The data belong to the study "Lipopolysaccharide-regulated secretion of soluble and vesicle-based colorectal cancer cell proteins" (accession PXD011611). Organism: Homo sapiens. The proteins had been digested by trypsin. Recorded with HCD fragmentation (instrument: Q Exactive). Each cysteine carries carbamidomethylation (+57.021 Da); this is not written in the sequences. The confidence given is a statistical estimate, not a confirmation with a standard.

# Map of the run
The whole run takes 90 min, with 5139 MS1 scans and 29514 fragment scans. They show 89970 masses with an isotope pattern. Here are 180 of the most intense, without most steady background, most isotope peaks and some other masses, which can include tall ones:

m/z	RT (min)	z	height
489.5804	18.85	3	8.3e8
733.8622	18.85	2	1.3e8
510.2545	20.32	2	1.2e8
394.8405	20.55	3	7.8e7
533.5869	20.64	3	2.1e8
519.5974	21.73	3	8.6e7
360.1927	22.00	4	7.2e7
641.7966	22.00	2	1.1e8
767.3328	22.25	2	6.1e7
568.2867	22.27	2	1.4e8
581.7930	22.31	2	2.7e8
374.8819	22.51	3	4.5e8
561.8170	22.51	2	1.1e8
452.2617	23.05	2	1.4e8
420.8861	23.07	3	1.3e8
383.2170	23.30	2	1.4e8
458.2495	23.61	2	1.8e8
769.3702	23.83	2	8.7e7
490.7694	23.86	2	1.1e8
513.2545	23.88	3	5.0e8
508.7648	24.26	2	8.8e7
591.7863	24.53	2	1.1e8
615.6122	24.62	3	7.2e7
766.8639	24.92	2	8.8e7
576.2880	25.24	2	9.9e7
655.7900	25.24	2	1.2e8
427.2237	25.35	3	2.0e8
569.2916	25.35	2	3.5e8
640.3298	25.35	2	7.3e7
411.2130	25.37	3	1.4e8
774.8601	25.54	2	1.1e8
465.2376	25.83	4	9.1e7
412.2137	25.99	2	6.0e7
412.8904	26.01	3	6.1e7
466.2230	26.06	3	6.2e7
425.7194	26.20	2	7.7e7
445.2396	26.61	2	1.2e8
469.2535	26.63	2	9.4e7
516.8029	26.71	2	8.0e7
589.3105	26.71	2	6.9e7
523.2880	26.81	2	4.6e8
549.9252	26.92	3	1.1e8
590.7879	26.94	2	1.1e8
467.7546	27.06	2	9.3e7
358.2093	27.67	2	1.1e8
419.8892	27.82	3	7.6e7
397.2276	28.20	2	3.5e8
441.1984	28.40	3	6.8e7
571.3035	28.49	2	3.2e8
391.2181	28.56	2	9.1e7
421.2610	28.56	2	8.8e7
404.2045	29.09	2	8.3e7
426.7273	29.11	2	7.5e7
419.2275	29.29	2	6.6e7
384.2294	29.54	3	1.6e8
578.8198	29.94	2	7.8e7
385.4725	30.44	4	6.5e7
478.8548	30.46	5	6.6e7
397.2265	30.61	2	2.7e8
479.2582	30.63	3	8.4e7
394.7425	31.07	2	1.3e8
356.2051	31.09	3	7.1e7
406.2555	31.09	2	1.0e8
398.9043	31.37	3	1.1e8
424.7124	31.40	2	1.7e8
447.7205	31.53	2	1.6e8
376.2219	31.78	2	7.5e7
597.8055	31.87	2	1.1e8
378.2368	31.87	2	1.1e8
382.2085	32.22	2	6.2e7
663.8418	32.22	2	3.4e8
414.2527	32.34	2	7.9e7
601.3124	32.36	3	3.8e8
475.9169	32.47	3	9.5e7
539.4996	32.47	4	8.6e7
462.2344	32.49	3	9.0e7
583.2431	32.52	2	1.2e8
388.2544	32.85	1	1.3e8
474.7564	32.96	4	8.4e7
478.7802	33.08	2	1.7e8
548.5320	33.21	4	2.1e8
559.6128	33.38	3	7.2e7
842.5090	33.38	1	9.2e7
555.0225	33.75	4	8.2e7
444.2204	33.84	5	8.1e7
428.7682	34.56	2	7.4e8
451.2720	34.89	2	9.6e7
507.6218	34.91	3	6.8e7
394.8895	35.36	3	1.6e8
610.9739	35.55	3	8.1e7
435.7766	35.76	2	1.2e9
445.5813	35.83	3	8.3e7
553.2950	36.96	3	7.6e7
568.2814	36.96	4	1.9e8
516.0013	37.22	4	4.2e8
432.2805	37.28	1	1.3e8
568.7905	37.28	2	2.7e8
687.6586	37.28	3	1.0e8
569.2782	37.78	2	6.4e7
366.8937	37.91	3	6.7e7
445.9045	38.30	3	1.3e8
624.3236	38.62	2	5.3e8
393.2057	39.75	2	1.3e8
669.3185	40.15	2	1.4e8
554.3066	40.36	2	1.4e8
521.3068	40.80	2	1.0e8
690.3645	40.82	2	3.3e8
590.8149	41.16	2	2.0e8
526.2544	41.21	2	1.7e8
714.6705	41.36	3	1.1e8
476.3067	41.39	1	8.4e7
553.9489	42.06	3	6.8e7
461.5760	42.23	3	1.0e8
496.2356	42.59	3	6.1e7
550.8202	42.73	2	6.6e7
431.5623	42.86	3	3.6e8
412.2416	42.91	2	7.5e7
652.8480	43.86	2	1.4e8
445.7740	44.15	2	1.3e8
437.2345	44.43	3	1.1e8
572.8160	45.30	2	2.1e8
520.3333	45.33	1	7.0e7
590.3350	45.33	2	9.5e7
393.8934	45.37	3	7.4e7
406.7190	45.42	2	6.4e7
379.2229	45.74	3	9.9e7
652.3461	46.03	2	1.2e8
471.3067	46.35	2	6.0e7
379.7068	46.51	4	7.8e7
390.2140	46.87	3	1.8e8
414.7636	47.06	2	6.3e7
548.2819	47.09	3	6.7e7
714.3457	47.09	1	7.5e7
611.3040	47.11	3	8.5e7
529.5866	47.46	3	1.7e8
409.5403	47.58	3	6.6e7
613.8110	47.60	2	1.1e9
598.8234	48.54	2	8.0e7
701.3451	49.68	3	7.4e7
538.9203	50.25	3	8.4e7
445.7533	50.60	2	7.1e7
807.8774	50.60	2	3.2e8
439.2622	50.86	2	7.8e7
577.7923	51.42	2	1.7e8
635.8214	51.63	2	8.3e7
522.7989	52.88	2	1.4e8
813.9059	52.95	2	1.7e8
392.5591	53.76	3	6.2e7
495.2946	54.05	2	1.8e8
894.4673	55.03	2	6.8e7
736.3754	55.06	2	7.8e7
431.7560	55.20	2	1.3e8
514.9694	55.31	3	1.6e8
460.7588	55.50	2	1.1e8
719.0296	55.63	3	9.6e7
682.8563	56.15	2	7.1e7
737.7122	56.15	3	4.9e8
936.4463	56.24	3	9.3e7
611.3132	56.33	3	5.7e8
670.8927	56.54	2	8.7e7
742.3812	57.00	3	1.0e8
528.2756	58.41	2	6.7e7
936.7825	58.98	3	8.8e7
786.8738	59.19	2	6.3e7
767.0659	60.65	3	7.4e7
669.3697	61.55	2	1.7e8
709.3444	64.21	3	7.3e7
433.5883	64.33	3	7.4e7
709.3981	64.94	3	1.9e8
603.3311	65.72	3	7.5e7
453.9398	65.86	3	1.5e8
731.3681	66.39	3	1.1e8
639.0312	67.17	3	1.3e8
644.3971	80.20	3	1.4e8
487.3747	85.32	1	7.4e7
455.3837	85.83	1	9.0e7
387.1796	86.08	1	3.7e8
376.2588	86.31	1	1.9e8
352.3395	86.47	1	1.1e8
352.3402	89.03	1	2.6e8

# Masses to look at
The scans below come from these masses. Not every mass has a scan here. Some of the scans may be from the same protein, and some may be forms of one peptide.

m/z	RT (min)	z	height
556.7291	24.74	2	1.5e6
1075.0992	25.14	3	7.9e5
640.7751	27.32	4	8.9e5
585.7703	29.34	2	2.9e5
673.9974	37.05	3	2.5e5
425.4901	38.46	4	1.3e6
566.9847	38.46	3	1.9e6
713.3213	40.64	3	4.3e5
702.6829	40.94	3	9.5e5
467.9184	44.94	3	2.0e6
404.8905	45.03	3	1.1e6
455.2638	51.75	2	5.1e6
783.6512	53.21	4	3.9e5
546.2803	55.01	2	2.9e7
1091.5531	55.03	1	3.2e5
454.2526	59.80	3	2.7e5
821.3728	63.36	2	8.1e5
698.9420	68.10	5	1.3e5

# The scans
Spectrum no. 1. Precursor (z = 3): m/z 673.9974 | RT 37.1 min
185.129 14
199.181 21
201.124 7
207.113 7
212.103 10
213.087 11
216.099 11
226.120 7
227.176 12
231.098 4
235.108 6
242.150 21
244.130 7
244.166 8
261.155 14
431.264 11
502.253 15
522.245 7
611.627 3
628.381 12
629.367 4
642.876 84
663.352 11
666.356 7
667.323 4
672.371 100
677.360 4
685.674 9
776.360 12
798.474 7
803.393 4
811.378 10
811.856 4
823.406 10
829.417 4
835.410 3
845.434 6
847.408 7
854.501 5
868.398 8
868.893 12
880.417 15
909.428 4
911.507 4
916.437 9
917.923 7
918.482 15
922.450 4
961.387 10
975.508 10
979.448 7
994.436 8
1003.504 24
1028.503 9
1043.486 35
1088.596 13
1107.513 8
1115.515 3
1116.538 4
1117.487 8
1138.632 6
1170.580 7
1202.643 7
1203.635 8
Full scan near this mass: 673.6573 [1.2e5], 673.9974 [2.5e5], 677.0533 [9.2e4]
Suggested sequence: ALVNCQYSSATFSTGERK picked at isotope +1
How sure: 80%
Peaks accounted for: 185.129: b2 | 667.323: y12++ | 677.360: y6 | 811.378: y14++ | 868.398: y15++ | 868.893: y15++ iso1 | 909.428: y16-NH3++ | 917.923: y16++ | 1170.580: y11

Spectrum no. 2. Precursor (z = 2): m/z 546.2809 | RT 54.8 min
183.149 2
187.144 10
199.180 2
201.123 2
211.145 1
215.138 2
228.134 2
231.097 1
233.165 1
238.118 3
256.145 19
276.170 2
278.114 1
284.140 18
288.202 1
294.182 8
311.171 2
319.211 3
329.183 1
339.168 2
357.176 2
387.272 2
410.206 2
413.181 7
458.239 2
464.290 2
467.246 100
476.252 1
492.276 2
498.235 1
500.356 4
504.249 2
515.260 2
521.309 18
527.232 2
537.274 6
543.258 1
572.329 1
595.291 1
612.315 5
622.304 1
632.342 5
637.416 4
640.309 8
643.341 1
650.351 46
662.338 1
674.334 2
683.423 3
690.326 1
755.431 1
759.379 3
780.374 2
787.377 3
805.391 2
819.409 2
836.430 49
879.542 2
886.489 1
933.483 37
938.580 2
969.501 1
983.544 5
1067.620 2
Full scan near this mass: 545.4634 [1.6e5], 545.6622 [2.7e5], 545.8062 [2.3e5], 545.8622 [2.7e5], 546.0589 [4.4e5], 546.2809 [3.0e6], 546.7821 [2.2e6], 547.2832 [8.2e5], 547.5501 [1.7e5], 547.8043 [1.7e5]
Suggested sequence: GTPWEGGLFK
How sure: 99%
Peaks accounted for: 228.134: a3 | 238.118: b3-H2O | 256.145: int PW-CO | 276.170: y2-H2O | 284.140: int PW | 294.182: y2 | 357.176: int EGGL | 410.206: y7-NH3++ | 413.181: int PWE | 458.239: y8-H2O++ | 464.290: y4 | 467.246: y8++ | 521.309: y5 | 537.274: precursor-H2O++ | 632.342: y6-H2O | 640.309: int PWEGGL | 650.351: y6 | 780.374: b8-H2O | 819.409: y7-NH3 | 836.430: y7 | 933.483: y8

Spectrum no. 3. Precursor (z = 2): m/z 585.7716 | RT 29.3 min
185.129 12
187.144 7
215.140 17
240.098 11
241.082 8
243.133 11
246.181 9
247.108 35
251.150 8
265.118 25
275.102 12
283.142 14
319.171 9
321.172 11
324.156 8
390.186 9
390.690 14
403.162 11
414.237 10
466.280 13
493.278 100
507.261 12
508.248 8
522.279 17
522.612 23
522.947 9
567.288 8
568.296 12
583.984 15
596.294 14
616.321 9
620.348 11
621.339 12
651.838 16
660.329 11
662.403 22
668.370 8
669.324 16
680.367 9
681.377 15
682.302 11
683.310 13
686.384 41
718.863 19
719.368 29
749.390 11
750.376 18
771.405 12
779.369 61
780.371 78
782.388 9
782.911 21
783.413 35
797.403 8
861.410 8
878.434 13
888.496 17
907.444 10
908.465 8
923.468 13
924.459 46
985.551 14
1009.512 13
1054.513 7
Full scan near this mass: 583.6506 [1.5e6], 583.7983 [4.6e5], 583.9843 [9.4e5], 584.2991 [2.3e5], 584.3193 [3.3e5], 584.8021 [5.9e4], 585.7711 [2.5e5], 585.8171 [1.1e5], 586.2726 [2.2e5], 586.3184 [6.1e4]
Suggested sequence: EYQELM[Oxidation]S[Formyl]VK
How sure: 40%
Peaks accounted for: 246.181: y2 | 265.118: a2 | 275.102: b2-H2O | 403.162: b3-H2O | 508.248: y4 | 621.339: y5 | 750.376: y6 | 861.410: y7-NH3 | 878.434: y7

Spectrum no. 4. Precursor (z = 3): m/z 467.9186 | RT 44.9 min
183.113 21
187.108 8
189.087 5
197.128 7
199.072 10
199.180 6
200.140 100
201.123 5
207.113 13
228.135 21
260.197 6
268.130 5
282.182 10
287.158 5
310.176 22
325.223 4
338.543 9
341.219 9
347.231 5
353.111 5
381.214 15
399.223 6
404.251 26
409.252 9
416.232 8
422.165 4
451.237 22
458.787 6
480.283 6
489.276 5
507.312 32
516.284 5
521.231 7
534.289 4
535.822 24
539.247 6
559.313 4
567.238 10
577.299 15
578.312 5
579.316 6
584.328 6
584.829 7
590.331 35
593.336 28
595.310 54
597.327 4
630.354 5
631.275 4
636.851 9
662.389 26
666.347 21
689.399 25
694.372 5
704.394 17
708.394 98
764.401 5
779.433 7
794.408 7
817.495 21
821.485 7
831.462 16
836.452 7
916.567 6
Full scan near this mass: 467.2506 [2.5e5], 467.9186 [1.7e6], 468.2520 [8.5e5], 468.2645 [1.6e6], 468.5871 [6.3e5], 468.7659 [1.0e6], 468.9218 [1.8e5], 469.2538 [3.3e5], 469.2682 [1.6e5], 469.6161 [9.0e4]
Suggested sequence: unknown

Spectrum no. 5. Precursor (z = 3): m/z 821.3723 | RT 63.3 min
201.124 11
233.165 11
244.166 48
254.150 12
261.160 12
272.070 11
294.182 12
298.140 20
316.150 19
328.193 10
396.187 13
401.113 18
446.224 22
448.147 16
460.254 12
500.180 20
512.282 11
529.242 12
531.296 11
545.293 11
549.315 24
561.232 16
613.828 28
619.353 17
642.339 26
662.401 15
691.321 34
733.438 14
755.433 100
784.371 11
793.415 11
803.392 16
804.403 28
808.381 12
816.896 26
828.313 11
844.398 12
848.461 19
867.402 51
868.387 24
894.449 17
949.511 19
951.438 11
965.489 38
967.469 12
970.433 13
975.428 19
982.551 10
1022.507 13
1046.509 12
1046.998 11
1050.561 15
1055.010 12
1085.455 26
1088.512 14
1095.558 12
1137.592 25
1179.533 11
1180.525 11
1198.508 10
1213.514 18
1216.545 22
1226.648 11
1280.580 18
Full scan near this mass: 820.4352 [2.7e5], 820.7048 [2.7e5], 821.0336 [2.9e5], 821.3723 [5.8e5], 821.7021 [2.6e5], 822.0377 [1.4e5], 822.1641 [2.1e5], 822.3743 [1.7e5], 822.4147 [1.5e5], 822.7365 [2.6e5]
Suggested sequence: ECEVFYPGVVTNNM[Oxidation]ICAGLDR picked at isotope +2
How sure: 90%
Peaks accounted for: 272.070: b2-H2O | 401.113: b3-H2O | 460.254: y4 | 500.180: b4-H2O | 531.296: y5 | 691.321: y6 | 804.403: y7 | 808.381: y15-NH3++ | 816.896: y15++ | 828.313: b6 | 951.438: y8 | 1179.533: y10 | 1180.525: b10 | 1280.580: y11

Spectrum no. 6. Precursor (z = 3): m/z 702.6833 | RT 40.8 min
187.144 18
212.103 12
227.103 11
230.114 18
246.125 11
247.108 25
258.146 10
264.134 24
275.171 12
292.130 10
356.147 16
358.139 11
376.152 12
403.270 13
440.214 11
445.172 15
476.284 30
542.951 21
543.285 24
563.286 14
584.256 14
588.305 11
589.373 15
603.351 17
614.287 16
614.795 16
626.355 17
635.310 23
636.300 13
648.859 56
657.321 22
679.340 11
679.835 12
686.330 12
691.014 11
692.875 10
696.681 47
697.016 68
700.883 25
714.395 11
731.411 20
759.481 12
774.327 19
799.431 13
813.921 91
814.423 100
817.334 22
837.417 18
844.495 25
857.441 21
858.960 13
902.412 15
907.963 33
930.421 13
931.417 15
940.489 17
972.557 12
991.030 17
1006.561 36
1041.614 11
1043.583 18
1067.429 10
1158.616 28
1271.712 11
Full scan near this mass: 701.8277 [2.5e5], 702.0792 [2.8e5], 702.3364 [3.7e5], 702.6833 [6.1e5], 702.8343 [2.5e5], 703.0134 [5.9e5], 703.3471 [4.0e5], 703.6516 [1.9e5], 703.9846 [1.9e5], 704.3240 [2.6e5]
Suggested sequence: QYTSPEEIDAQLQAEKQK
How sure: 99%
Peaks accounted for: 227.103: int PE | 258.146: y2-NH3 | 264.134: a2 | 275.171: y2 | 292.130: b2 | 356.147: int PEE | 376.152: b3-NH3 | 403.270: y3 | 603.351: y5 | 696.681: precursor-H2O+++ | 697.016: precursor-NH3+++ | 700.883: y12++ | 714.395: y6-NH3 | 731.411: y6 | 813.921: y14++ | 814.423: y14++ iso1 | 817.334: b7-H2O | 844.495: y7 | 857.441: y15++ | 907.963: y16++ | 930.421: b8-H2O | 931.417: b8-NH3 | 972.557: y8 | 1043.583: y9 | 1158.616: y10 | 1271.712: y11

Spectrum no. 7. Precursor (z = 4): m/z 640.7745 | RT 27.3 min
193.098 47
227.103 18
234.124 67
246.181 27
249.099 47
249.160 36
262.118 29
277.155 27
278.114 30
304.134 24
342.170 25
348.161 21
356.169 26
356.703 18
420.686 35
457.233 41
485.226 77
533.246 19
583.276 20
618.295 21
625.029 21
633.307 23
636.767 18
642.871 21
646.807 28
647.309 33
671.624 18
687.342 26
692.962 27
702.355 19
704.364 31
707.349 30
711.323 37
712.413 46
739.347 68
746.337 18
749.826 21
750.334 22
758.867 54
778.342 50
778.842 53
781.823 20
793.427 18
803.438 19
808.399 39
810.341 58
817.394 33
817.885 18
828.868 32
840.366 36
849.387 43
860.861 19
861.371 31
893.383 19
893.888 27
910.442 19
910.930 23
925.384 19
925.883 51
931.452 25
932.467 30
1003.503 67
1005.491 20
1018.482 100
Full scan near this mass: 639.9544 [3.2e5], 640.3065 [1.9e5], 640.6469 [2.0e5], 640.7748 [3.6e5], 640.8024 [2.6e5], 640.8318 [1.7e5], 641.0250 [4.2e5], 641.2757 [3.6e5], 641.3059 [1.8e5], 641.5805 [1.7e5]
Suggested sequence: [Gln->pyro-Glu]-QHVHPEETGGSDRYCNLM[Oxidation]M[Oxidation]QR
How sure: 90%
Peaks accounted for: 249.099: b2 | 356.169: b6++ | 420.686: b7++ | 457.233: a4 | 485.226: b4 | 711.323: b6 | 749.826: y12-CH4SO++ | 750.334: y12-CH4SO++ iso1 | 778.342: y13-CH4SO++ | 778.842: y13-CH4SO++ iso1 | 781.823: y12++ | 810.341: y13++ | 828.868: y14-CH4SO++ | 840.366: b7 | 860.861: y14++ | 893.383: y15-CH4SO++ | 893.888: y15-CH4SO++ iso1 | 925.384: y15++ | 925.883: b16++

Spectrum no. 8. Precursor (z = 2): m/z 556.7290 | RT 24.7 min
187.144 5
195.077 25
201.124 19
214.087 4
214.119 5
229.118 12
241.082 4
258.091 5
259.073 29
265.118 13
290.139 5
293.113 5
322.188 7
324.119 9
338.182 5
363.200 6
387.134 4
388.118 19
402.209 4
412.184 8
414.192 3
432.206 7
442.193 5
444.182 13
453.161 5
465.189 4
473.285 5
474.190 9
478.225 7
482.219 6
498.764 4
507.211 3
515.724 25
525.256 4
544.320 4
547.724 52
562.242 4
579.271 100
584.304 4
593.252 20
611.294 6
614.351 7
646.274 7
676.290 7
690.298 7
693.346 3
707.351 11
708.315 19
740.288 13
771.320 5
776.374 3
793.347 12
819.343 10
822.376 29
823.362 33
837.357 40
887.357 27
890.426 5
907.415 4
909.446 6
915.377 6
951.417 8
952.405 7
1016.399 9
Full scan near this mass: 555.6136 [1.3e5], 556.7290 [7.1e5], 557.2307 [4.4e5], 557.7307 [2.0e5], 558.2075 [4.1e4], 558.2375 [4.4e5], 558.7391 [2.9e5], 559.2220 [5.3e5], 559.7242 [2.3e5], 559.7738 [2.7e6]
Suggested sequence: QM[Oxidation]EEPCRF
How sure: 99%
Peaks accounted for: 258.091: b2-H2O | 259.073: b2-NH3 | 290.139: y4++ | 322.188: y2 | 387.134: b3-H2O | 388.118: b3-NH3 | 414.192: int PCR | 465.189: y3-NH3 | 474.190: b7++ | 482.219: y3 | 547.724: precursor-H2O++ | 562.242: y4-NH3 | 579.271: y4 | 690.298: y5-H2O | 708.315: y5 | 819.343: y6-H2O | 837.357: y6

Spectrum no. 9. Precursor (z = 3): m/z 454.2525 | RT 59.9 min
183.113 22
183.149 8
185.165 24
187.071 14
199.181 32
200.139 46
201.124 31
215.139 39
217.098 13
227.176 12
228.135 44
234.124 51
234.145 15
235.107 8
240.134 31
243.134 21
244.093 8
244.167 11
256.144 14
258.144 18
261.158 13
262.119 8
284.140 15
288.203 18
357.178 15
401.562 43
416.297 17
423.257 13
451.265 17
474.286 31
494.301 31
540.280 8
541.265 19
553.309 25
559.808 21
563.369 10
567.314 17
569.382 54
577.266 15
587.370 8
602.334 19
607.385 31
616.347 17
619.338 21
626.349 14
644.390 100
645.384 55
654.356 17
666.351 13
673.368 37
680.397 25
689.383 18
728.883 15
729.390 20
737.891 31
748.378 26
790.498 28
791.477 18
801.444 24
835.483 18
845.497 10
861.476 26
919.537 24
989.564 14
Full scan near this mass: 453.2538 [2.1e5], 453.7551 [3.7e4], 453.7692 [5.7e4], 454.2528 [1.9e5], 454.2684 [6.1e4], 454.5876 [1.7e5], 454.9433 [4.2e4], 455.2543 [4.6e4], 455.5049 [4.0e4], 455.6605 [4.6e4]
Against scan 2, this peptide measures about 269.19 Da heavier. Moved by the same mass: scan 2's y2 to 563.369 (y4 here), y5 to 790.498 (y7 here), y6 to 919.537 (y8 here).
Suggested sequence: GTPWEGGLFKLR
How sure: 99%
Peaks accounted for: 200.139: y3-NH3++ | 228.135: a3 | 288.203: y2 | 401.562: y10+++ | 416.297: y3 | 451.265: y8-H2O++ | 553.309: y9++ | 563.369: y4 | 790.498: y7 | 919.537: y8

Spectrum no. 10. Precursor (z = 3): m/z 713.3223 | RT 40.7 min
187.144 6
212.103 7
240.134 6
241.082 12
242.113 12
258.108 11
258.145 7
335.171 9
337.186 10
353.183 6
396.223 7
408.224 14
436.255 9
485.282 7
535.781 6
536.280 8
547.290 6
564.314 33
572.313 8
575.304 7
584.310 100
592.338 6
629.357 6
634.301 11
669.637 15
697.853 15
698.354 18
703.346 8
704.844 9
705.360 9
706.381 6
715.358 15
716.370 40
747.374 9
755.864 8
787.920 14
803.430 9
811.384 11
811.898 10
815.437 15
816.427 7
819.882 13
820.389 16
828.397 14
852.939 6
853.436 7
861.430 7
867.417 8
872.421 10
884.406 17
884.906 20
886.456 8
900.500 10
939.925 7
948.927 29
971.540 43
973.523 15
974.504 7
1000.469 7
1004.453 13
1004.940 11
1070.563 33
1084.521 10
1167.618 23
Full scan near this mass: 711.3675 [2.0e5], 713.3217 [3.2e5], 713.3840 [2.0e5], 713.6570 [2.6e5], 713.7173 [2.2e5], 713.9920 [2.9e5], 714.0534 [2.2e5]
Suggested sequence: [Acetyl]-AQEEEDVRDYNLTEEQK
How sure: 90%
Peaks accounted for: 242.113: b2 | 258.145: y2-NH3 | 634.301: y5 | 697.853: y11++ | 698.354: y11++ iso1 | 819.882: y13++ | 820.389: y13++ iso1 | 861.430: y7 | 884.406: y14++ | 884.906: y14++ iso1 | 939.925: y15-H2O++ | 948.927: y15++ | 1004.453: y16-NH3++

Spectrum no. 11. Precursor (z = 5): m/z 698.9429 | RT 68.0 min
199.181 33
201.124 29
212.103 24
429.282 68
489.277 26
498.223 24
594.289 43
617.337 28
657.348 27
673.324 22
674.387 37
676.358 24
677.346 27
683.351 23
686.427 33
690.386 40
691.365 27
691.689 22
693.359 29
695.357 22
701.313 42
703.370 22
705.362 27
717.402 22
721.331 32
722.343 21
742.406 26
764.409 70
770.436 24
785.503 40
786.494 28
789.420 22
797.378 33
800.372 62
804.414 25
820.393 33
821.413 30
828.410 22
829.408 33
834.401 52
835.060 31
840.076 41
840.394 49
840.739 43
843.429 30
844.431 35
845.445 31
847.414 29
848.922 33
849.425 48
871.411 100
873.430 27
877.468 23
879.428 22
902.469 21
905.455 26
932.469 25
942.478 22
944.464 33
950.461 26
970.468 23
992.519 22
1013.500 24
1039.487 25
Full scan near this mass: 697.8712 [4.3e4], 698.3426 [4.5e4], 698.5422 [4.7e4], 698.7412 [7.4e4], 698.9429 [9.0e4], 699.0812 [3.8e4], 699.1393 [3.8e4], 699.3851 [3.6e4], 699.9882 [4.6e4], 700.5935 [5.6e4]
Suggested sequence: DHPFGFVAVPTKNPDGTMNLM[Oxidation]NWECAIPGKK picked at isotope +3
How sure: 50%
Close rivals: DHPFGFVAVPTKNPDGTM[Oxidation]NLMNWECAIPGKK picked at isotope +3 (prob. 30%); DHPFGFVAVPTKNPDGTMNLMNW[Oxidation]ECAIPGKK picked at isotope +3 (prob. 5%)
Too few site-determining ions to place the modification firmly.
Peaks accounted for (first sequence): 429.282: y4 | 594.289: b17+++ | 701.313: b6 | 800.372: b7 | 840.076: y22+++ | 871.411: b8 | 902.469: y8 | 942.478: a9 | 970.468: b9 | 1039.487: y18++

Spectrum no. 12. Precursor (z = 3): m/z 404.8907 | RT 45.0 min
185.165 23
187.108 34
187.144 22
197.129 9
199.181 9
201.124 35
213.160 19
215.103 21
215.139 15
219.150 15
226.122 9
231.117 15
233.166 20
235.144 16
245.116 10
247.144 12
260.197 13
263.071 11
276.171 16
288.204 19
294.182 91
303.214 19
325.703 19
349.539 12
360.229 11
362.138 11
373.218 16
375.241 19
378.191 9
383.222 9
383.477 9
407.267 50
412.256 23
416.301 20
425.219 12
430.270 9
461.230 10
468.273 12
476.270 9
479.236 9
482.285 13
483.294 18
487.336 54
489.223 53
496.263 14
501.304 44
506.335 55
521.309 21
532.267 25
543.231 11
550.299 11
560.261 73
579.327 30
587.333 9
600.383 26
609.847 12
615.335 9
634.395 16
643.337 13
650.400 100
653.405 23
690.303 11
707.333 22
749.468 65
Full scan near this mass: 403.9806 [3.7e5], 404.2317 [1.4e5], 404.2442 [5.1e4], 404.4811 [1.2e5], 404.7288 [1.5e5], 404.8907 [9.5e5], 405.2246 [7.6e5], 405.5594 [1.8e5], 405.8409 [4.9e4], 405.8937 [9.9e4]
Suggested sequence: M[Oxidation]RGQAFVIFK
How sure: 99%
Peaks accounted for: 245.116: b4++ | 276.171: y2-H2O | 294.182: y2 | 360.229: int FVI | 407.267: y3 | 461.230: a4 | 489.223: b4 | 496.263: b5-CH4SO | 506.335: y4 | 532.267: a5 | 543.231: b5-NH3 | 560.261: b5 | 643.337: b6-CH4SO | 653.405: y5 | 690.303: b6-NH3 | 707.333: b6

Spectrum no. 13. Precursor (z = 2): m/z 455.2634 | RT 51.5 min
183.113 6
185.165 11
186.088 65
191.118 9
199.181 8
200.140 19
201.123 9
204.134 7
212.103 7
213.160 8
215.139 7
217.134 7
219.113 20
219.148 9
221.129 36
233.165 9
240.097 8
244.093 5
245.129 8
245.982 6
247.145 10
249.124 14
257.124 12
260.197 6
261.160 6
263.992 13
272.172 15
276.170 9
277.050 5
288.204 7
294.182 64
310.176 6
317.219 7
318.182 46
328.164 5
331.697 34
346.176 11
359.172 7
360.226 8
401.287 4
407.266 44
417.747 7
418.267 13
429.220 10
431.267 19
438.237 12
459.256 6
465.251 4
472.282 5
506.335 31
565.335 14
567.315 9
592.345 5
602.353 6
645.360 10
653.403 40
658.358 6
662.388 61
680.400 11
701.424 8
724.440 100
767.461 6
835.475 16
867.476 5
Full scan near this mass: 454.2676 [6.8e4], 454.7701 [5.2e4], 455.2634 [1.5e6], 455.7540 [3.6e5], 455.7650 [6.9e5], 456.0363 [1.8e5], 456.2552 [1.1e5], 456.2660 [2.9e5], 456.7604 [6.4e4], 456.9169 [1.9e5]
Compared with scan 12, this peptide measures about 303.14 Da lighter. The peaks in common include scan 12's y2, y3, y4 and y5. Moved by the same mass: scan 12's b4 to 186.088 (b2 here), b5 to 257.124 (b3 here).
Suggested sequence: GQAFVIFK
How sure: 99%
Peaks accounted for: 186.088: b2 | 240.097: b3-NH3 | 257.124: b3 | 276.170: y2-H2O | 294.182: y2 | 318.182: int AFV | 360.226: int FVI | 407.266: y3 | 431.267: int AFVI | 506.335: y4 | 653.403: y5 | 724.440: y6 | 835.475: y7-NH3
Further peaks fit a co-eluting peptide: FTPFTLGK, 2+, precursor 455.76. Ions: 204.134: y2 | 249.124: b2 | 317.219: y3 | 346.176: b3 | 418.267: y4 | 565.335: y5 | 662.388: y6

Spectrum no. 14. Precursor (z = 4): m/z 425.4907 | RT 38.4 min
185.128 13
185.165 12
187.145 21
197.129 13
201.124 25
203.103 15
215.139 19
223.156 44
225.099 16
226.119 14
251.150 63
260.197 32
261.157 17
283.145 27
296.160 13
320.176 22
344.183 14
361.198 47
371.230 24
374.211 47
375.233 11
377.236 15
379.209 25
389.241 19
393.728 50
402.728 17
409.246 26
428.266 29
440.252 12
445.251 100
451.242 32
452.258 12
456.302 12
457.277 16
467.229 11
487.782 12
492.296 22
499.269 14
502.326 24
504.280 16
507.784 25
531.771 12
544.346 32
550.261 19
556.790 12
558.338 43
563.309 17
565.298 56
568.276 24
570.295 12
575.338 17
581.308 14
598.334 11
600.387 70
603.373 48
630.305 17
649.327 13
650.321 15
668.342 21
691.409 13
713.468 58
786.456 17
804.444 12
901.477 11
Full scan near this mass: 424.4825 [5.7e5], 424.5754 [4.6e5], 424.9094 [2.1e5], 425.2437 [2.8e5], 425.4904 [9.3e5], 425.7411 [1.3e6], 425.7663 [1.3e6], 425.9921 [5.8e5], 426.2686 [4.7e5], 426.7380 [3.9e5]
Suggested sequence: KVTQLDLDGPKELSR
How sure: 99%
Peaks accounted for: 375.233: y3 | 393.728: y7++ | 440.252: b4-NH3 | 451.242: y8++ | 457.277: b4 | 499.269: y9-NH3++ | 504.280: y4 | 507.784: y9++ | 556.790: y10-NH3++ | 565.298: y10++ | 598.334: b11++ | 786.456: y7 | 901.477: y8
Further peaks fit a co-eluting peptide: LSHETVTIELK, 3+, precursor 423.91. Ions: 201.124: b2 | 260.197: y2 | 389.241: y3 | 467.229: b4 | 502.326: y4 | 568.276: b5 | 603.373: y5

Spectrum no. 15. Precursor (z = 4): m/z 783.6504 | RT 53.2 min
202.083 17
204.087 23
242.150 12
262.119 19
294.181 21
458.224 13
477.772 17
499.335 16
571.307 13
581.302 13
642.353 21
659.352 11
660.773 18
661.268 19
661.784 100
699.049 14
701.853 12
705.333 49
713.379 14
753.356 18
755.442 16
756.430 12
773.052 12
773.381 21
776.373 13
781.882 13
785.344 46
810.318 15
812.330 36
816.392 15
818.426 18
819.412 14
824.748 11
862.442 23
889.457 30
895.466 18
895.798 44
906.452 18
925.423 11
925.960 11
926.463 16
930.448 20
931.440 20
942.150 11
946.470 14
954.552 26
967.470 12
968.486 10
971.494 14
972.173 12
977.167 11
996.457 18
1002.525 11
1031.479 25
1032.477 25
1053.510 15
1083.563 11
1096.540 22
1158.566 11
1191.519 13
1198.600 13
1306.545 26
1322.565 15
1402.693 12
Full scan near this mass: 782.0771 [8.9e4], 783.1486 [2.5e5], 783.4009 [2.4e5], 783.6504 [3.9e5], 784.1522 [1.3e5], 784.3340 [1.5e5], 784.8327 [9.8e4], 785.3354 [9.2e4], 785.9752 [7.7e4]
Suggested sequence: NSSRVLRPPGGGSNFSLGFDEPTEQPVRK picked at isotope +3
How sure: 35%
Close rivals: N[Deamidated]SSRVLRPPGGGSNFSLGFDEPTEQPVRK picked at isotope +2 (prob. 35%); NSSRVLRPPGGGSN[Deamidated]FSLGFDEPTEQPVRK picked at isotope +2 (prob. 20%)
A deamidated peptide is hard to tell from a heavier isotope of the unmodified one.
Peaks accounted for (first sequence): 202.083: b2 | 477.772: y8++ | 499.335: y4 | 581.302: b12-NH3++ | 701.853: y12++ | 756.430: y6 | 824.748: y23+++ | 862.442: y24+++ | 895.466: y25+++ | 895.798: y25+++ iso1 | 967.470: y17-NH3++ | 1158.566: y22++ | 1198.600: y10 | 1402.693: y12

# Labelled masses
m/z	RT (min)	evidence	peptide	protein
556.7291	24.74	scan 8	QM[Oxidation]EEPCRF	PAEP
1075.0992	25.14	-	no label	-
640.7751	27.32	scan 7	[Gln->pyro-Glu]-QHVHPEETGGSDRYCNLM[Oxidation]M[Oxidation]QR	RNASE4
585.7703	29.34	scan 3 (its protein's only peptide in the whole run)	EYQELM[Oxidation]S[Formyl]VK (only a guess)	KRT7 (or a close relative), if the peptide is right (rests on one peptide)
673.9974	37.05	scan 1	ALVNCQYSSATFSTGERK picked at isotope +1 (uncertain)	EXOSC4, if the peptide is right
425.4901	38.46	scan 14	KVTQLDLDGPKELSR	PDAP1
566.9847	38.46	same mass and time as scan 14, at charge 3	KVTQLDLDGPKELSR	PDAP1
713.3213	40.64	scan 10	[Acetyl]-AQEEEDVRDYNLTEEQK	ZBTB8OS
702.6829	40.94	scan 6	QYTSPEEIDAQLQAEKQK	PDAP1
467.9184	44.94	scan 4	no label	-
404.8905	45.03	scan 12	M[Oxidation]RGQAFVIFK	SNRPB2 (or a close relative)
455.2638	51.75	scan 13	GQAFVIFK	SNRPB2 (or a close relative)
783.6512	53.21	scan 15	NSSRVLRPPGGGSNFSLGFDEPTEQPVRK picked at isotope +3 (uncertain)	JPT1
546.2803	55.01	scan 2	GTPWEGGLFK	UBE2I
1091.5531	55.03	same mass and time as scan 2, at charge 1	GTPWEGGLFK	UBE2I
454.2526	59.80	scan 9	GTPWEGGLFKLR	UBE2I
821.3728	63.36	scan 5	ECEVFYPGVVTNNM[Oxidation]ICAGLDR picked at isotope +2	KLK10
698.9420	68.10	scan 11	DHPFGFVAVPTKNPDGTMNLM[Oxidation]NWECAIPGKK picked at isotope +3 (site uncertain)	UBE2I

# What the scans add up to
- Scans 2, 9 and 11: 3 peptides of SUMO-conjugating enzyme UBC9 (UBE2I, P63279). These scans cover residues 19-61 of its 158 residues.
- Scans 6 and 14: 2 peptides of 28 kDa heat- and acid-stable phosphoprotein (PDAP1, Q13442). These scans cover residues 16-33 and 95-109 of its 181 residues.
- Scans 12 and 13: 2 peptides of U2 small nuclear ribonucleoprotein B'' (SNRPB2, P08579). These scans cover residues 48-57 of its 225 residues. Each could also come from a close relative.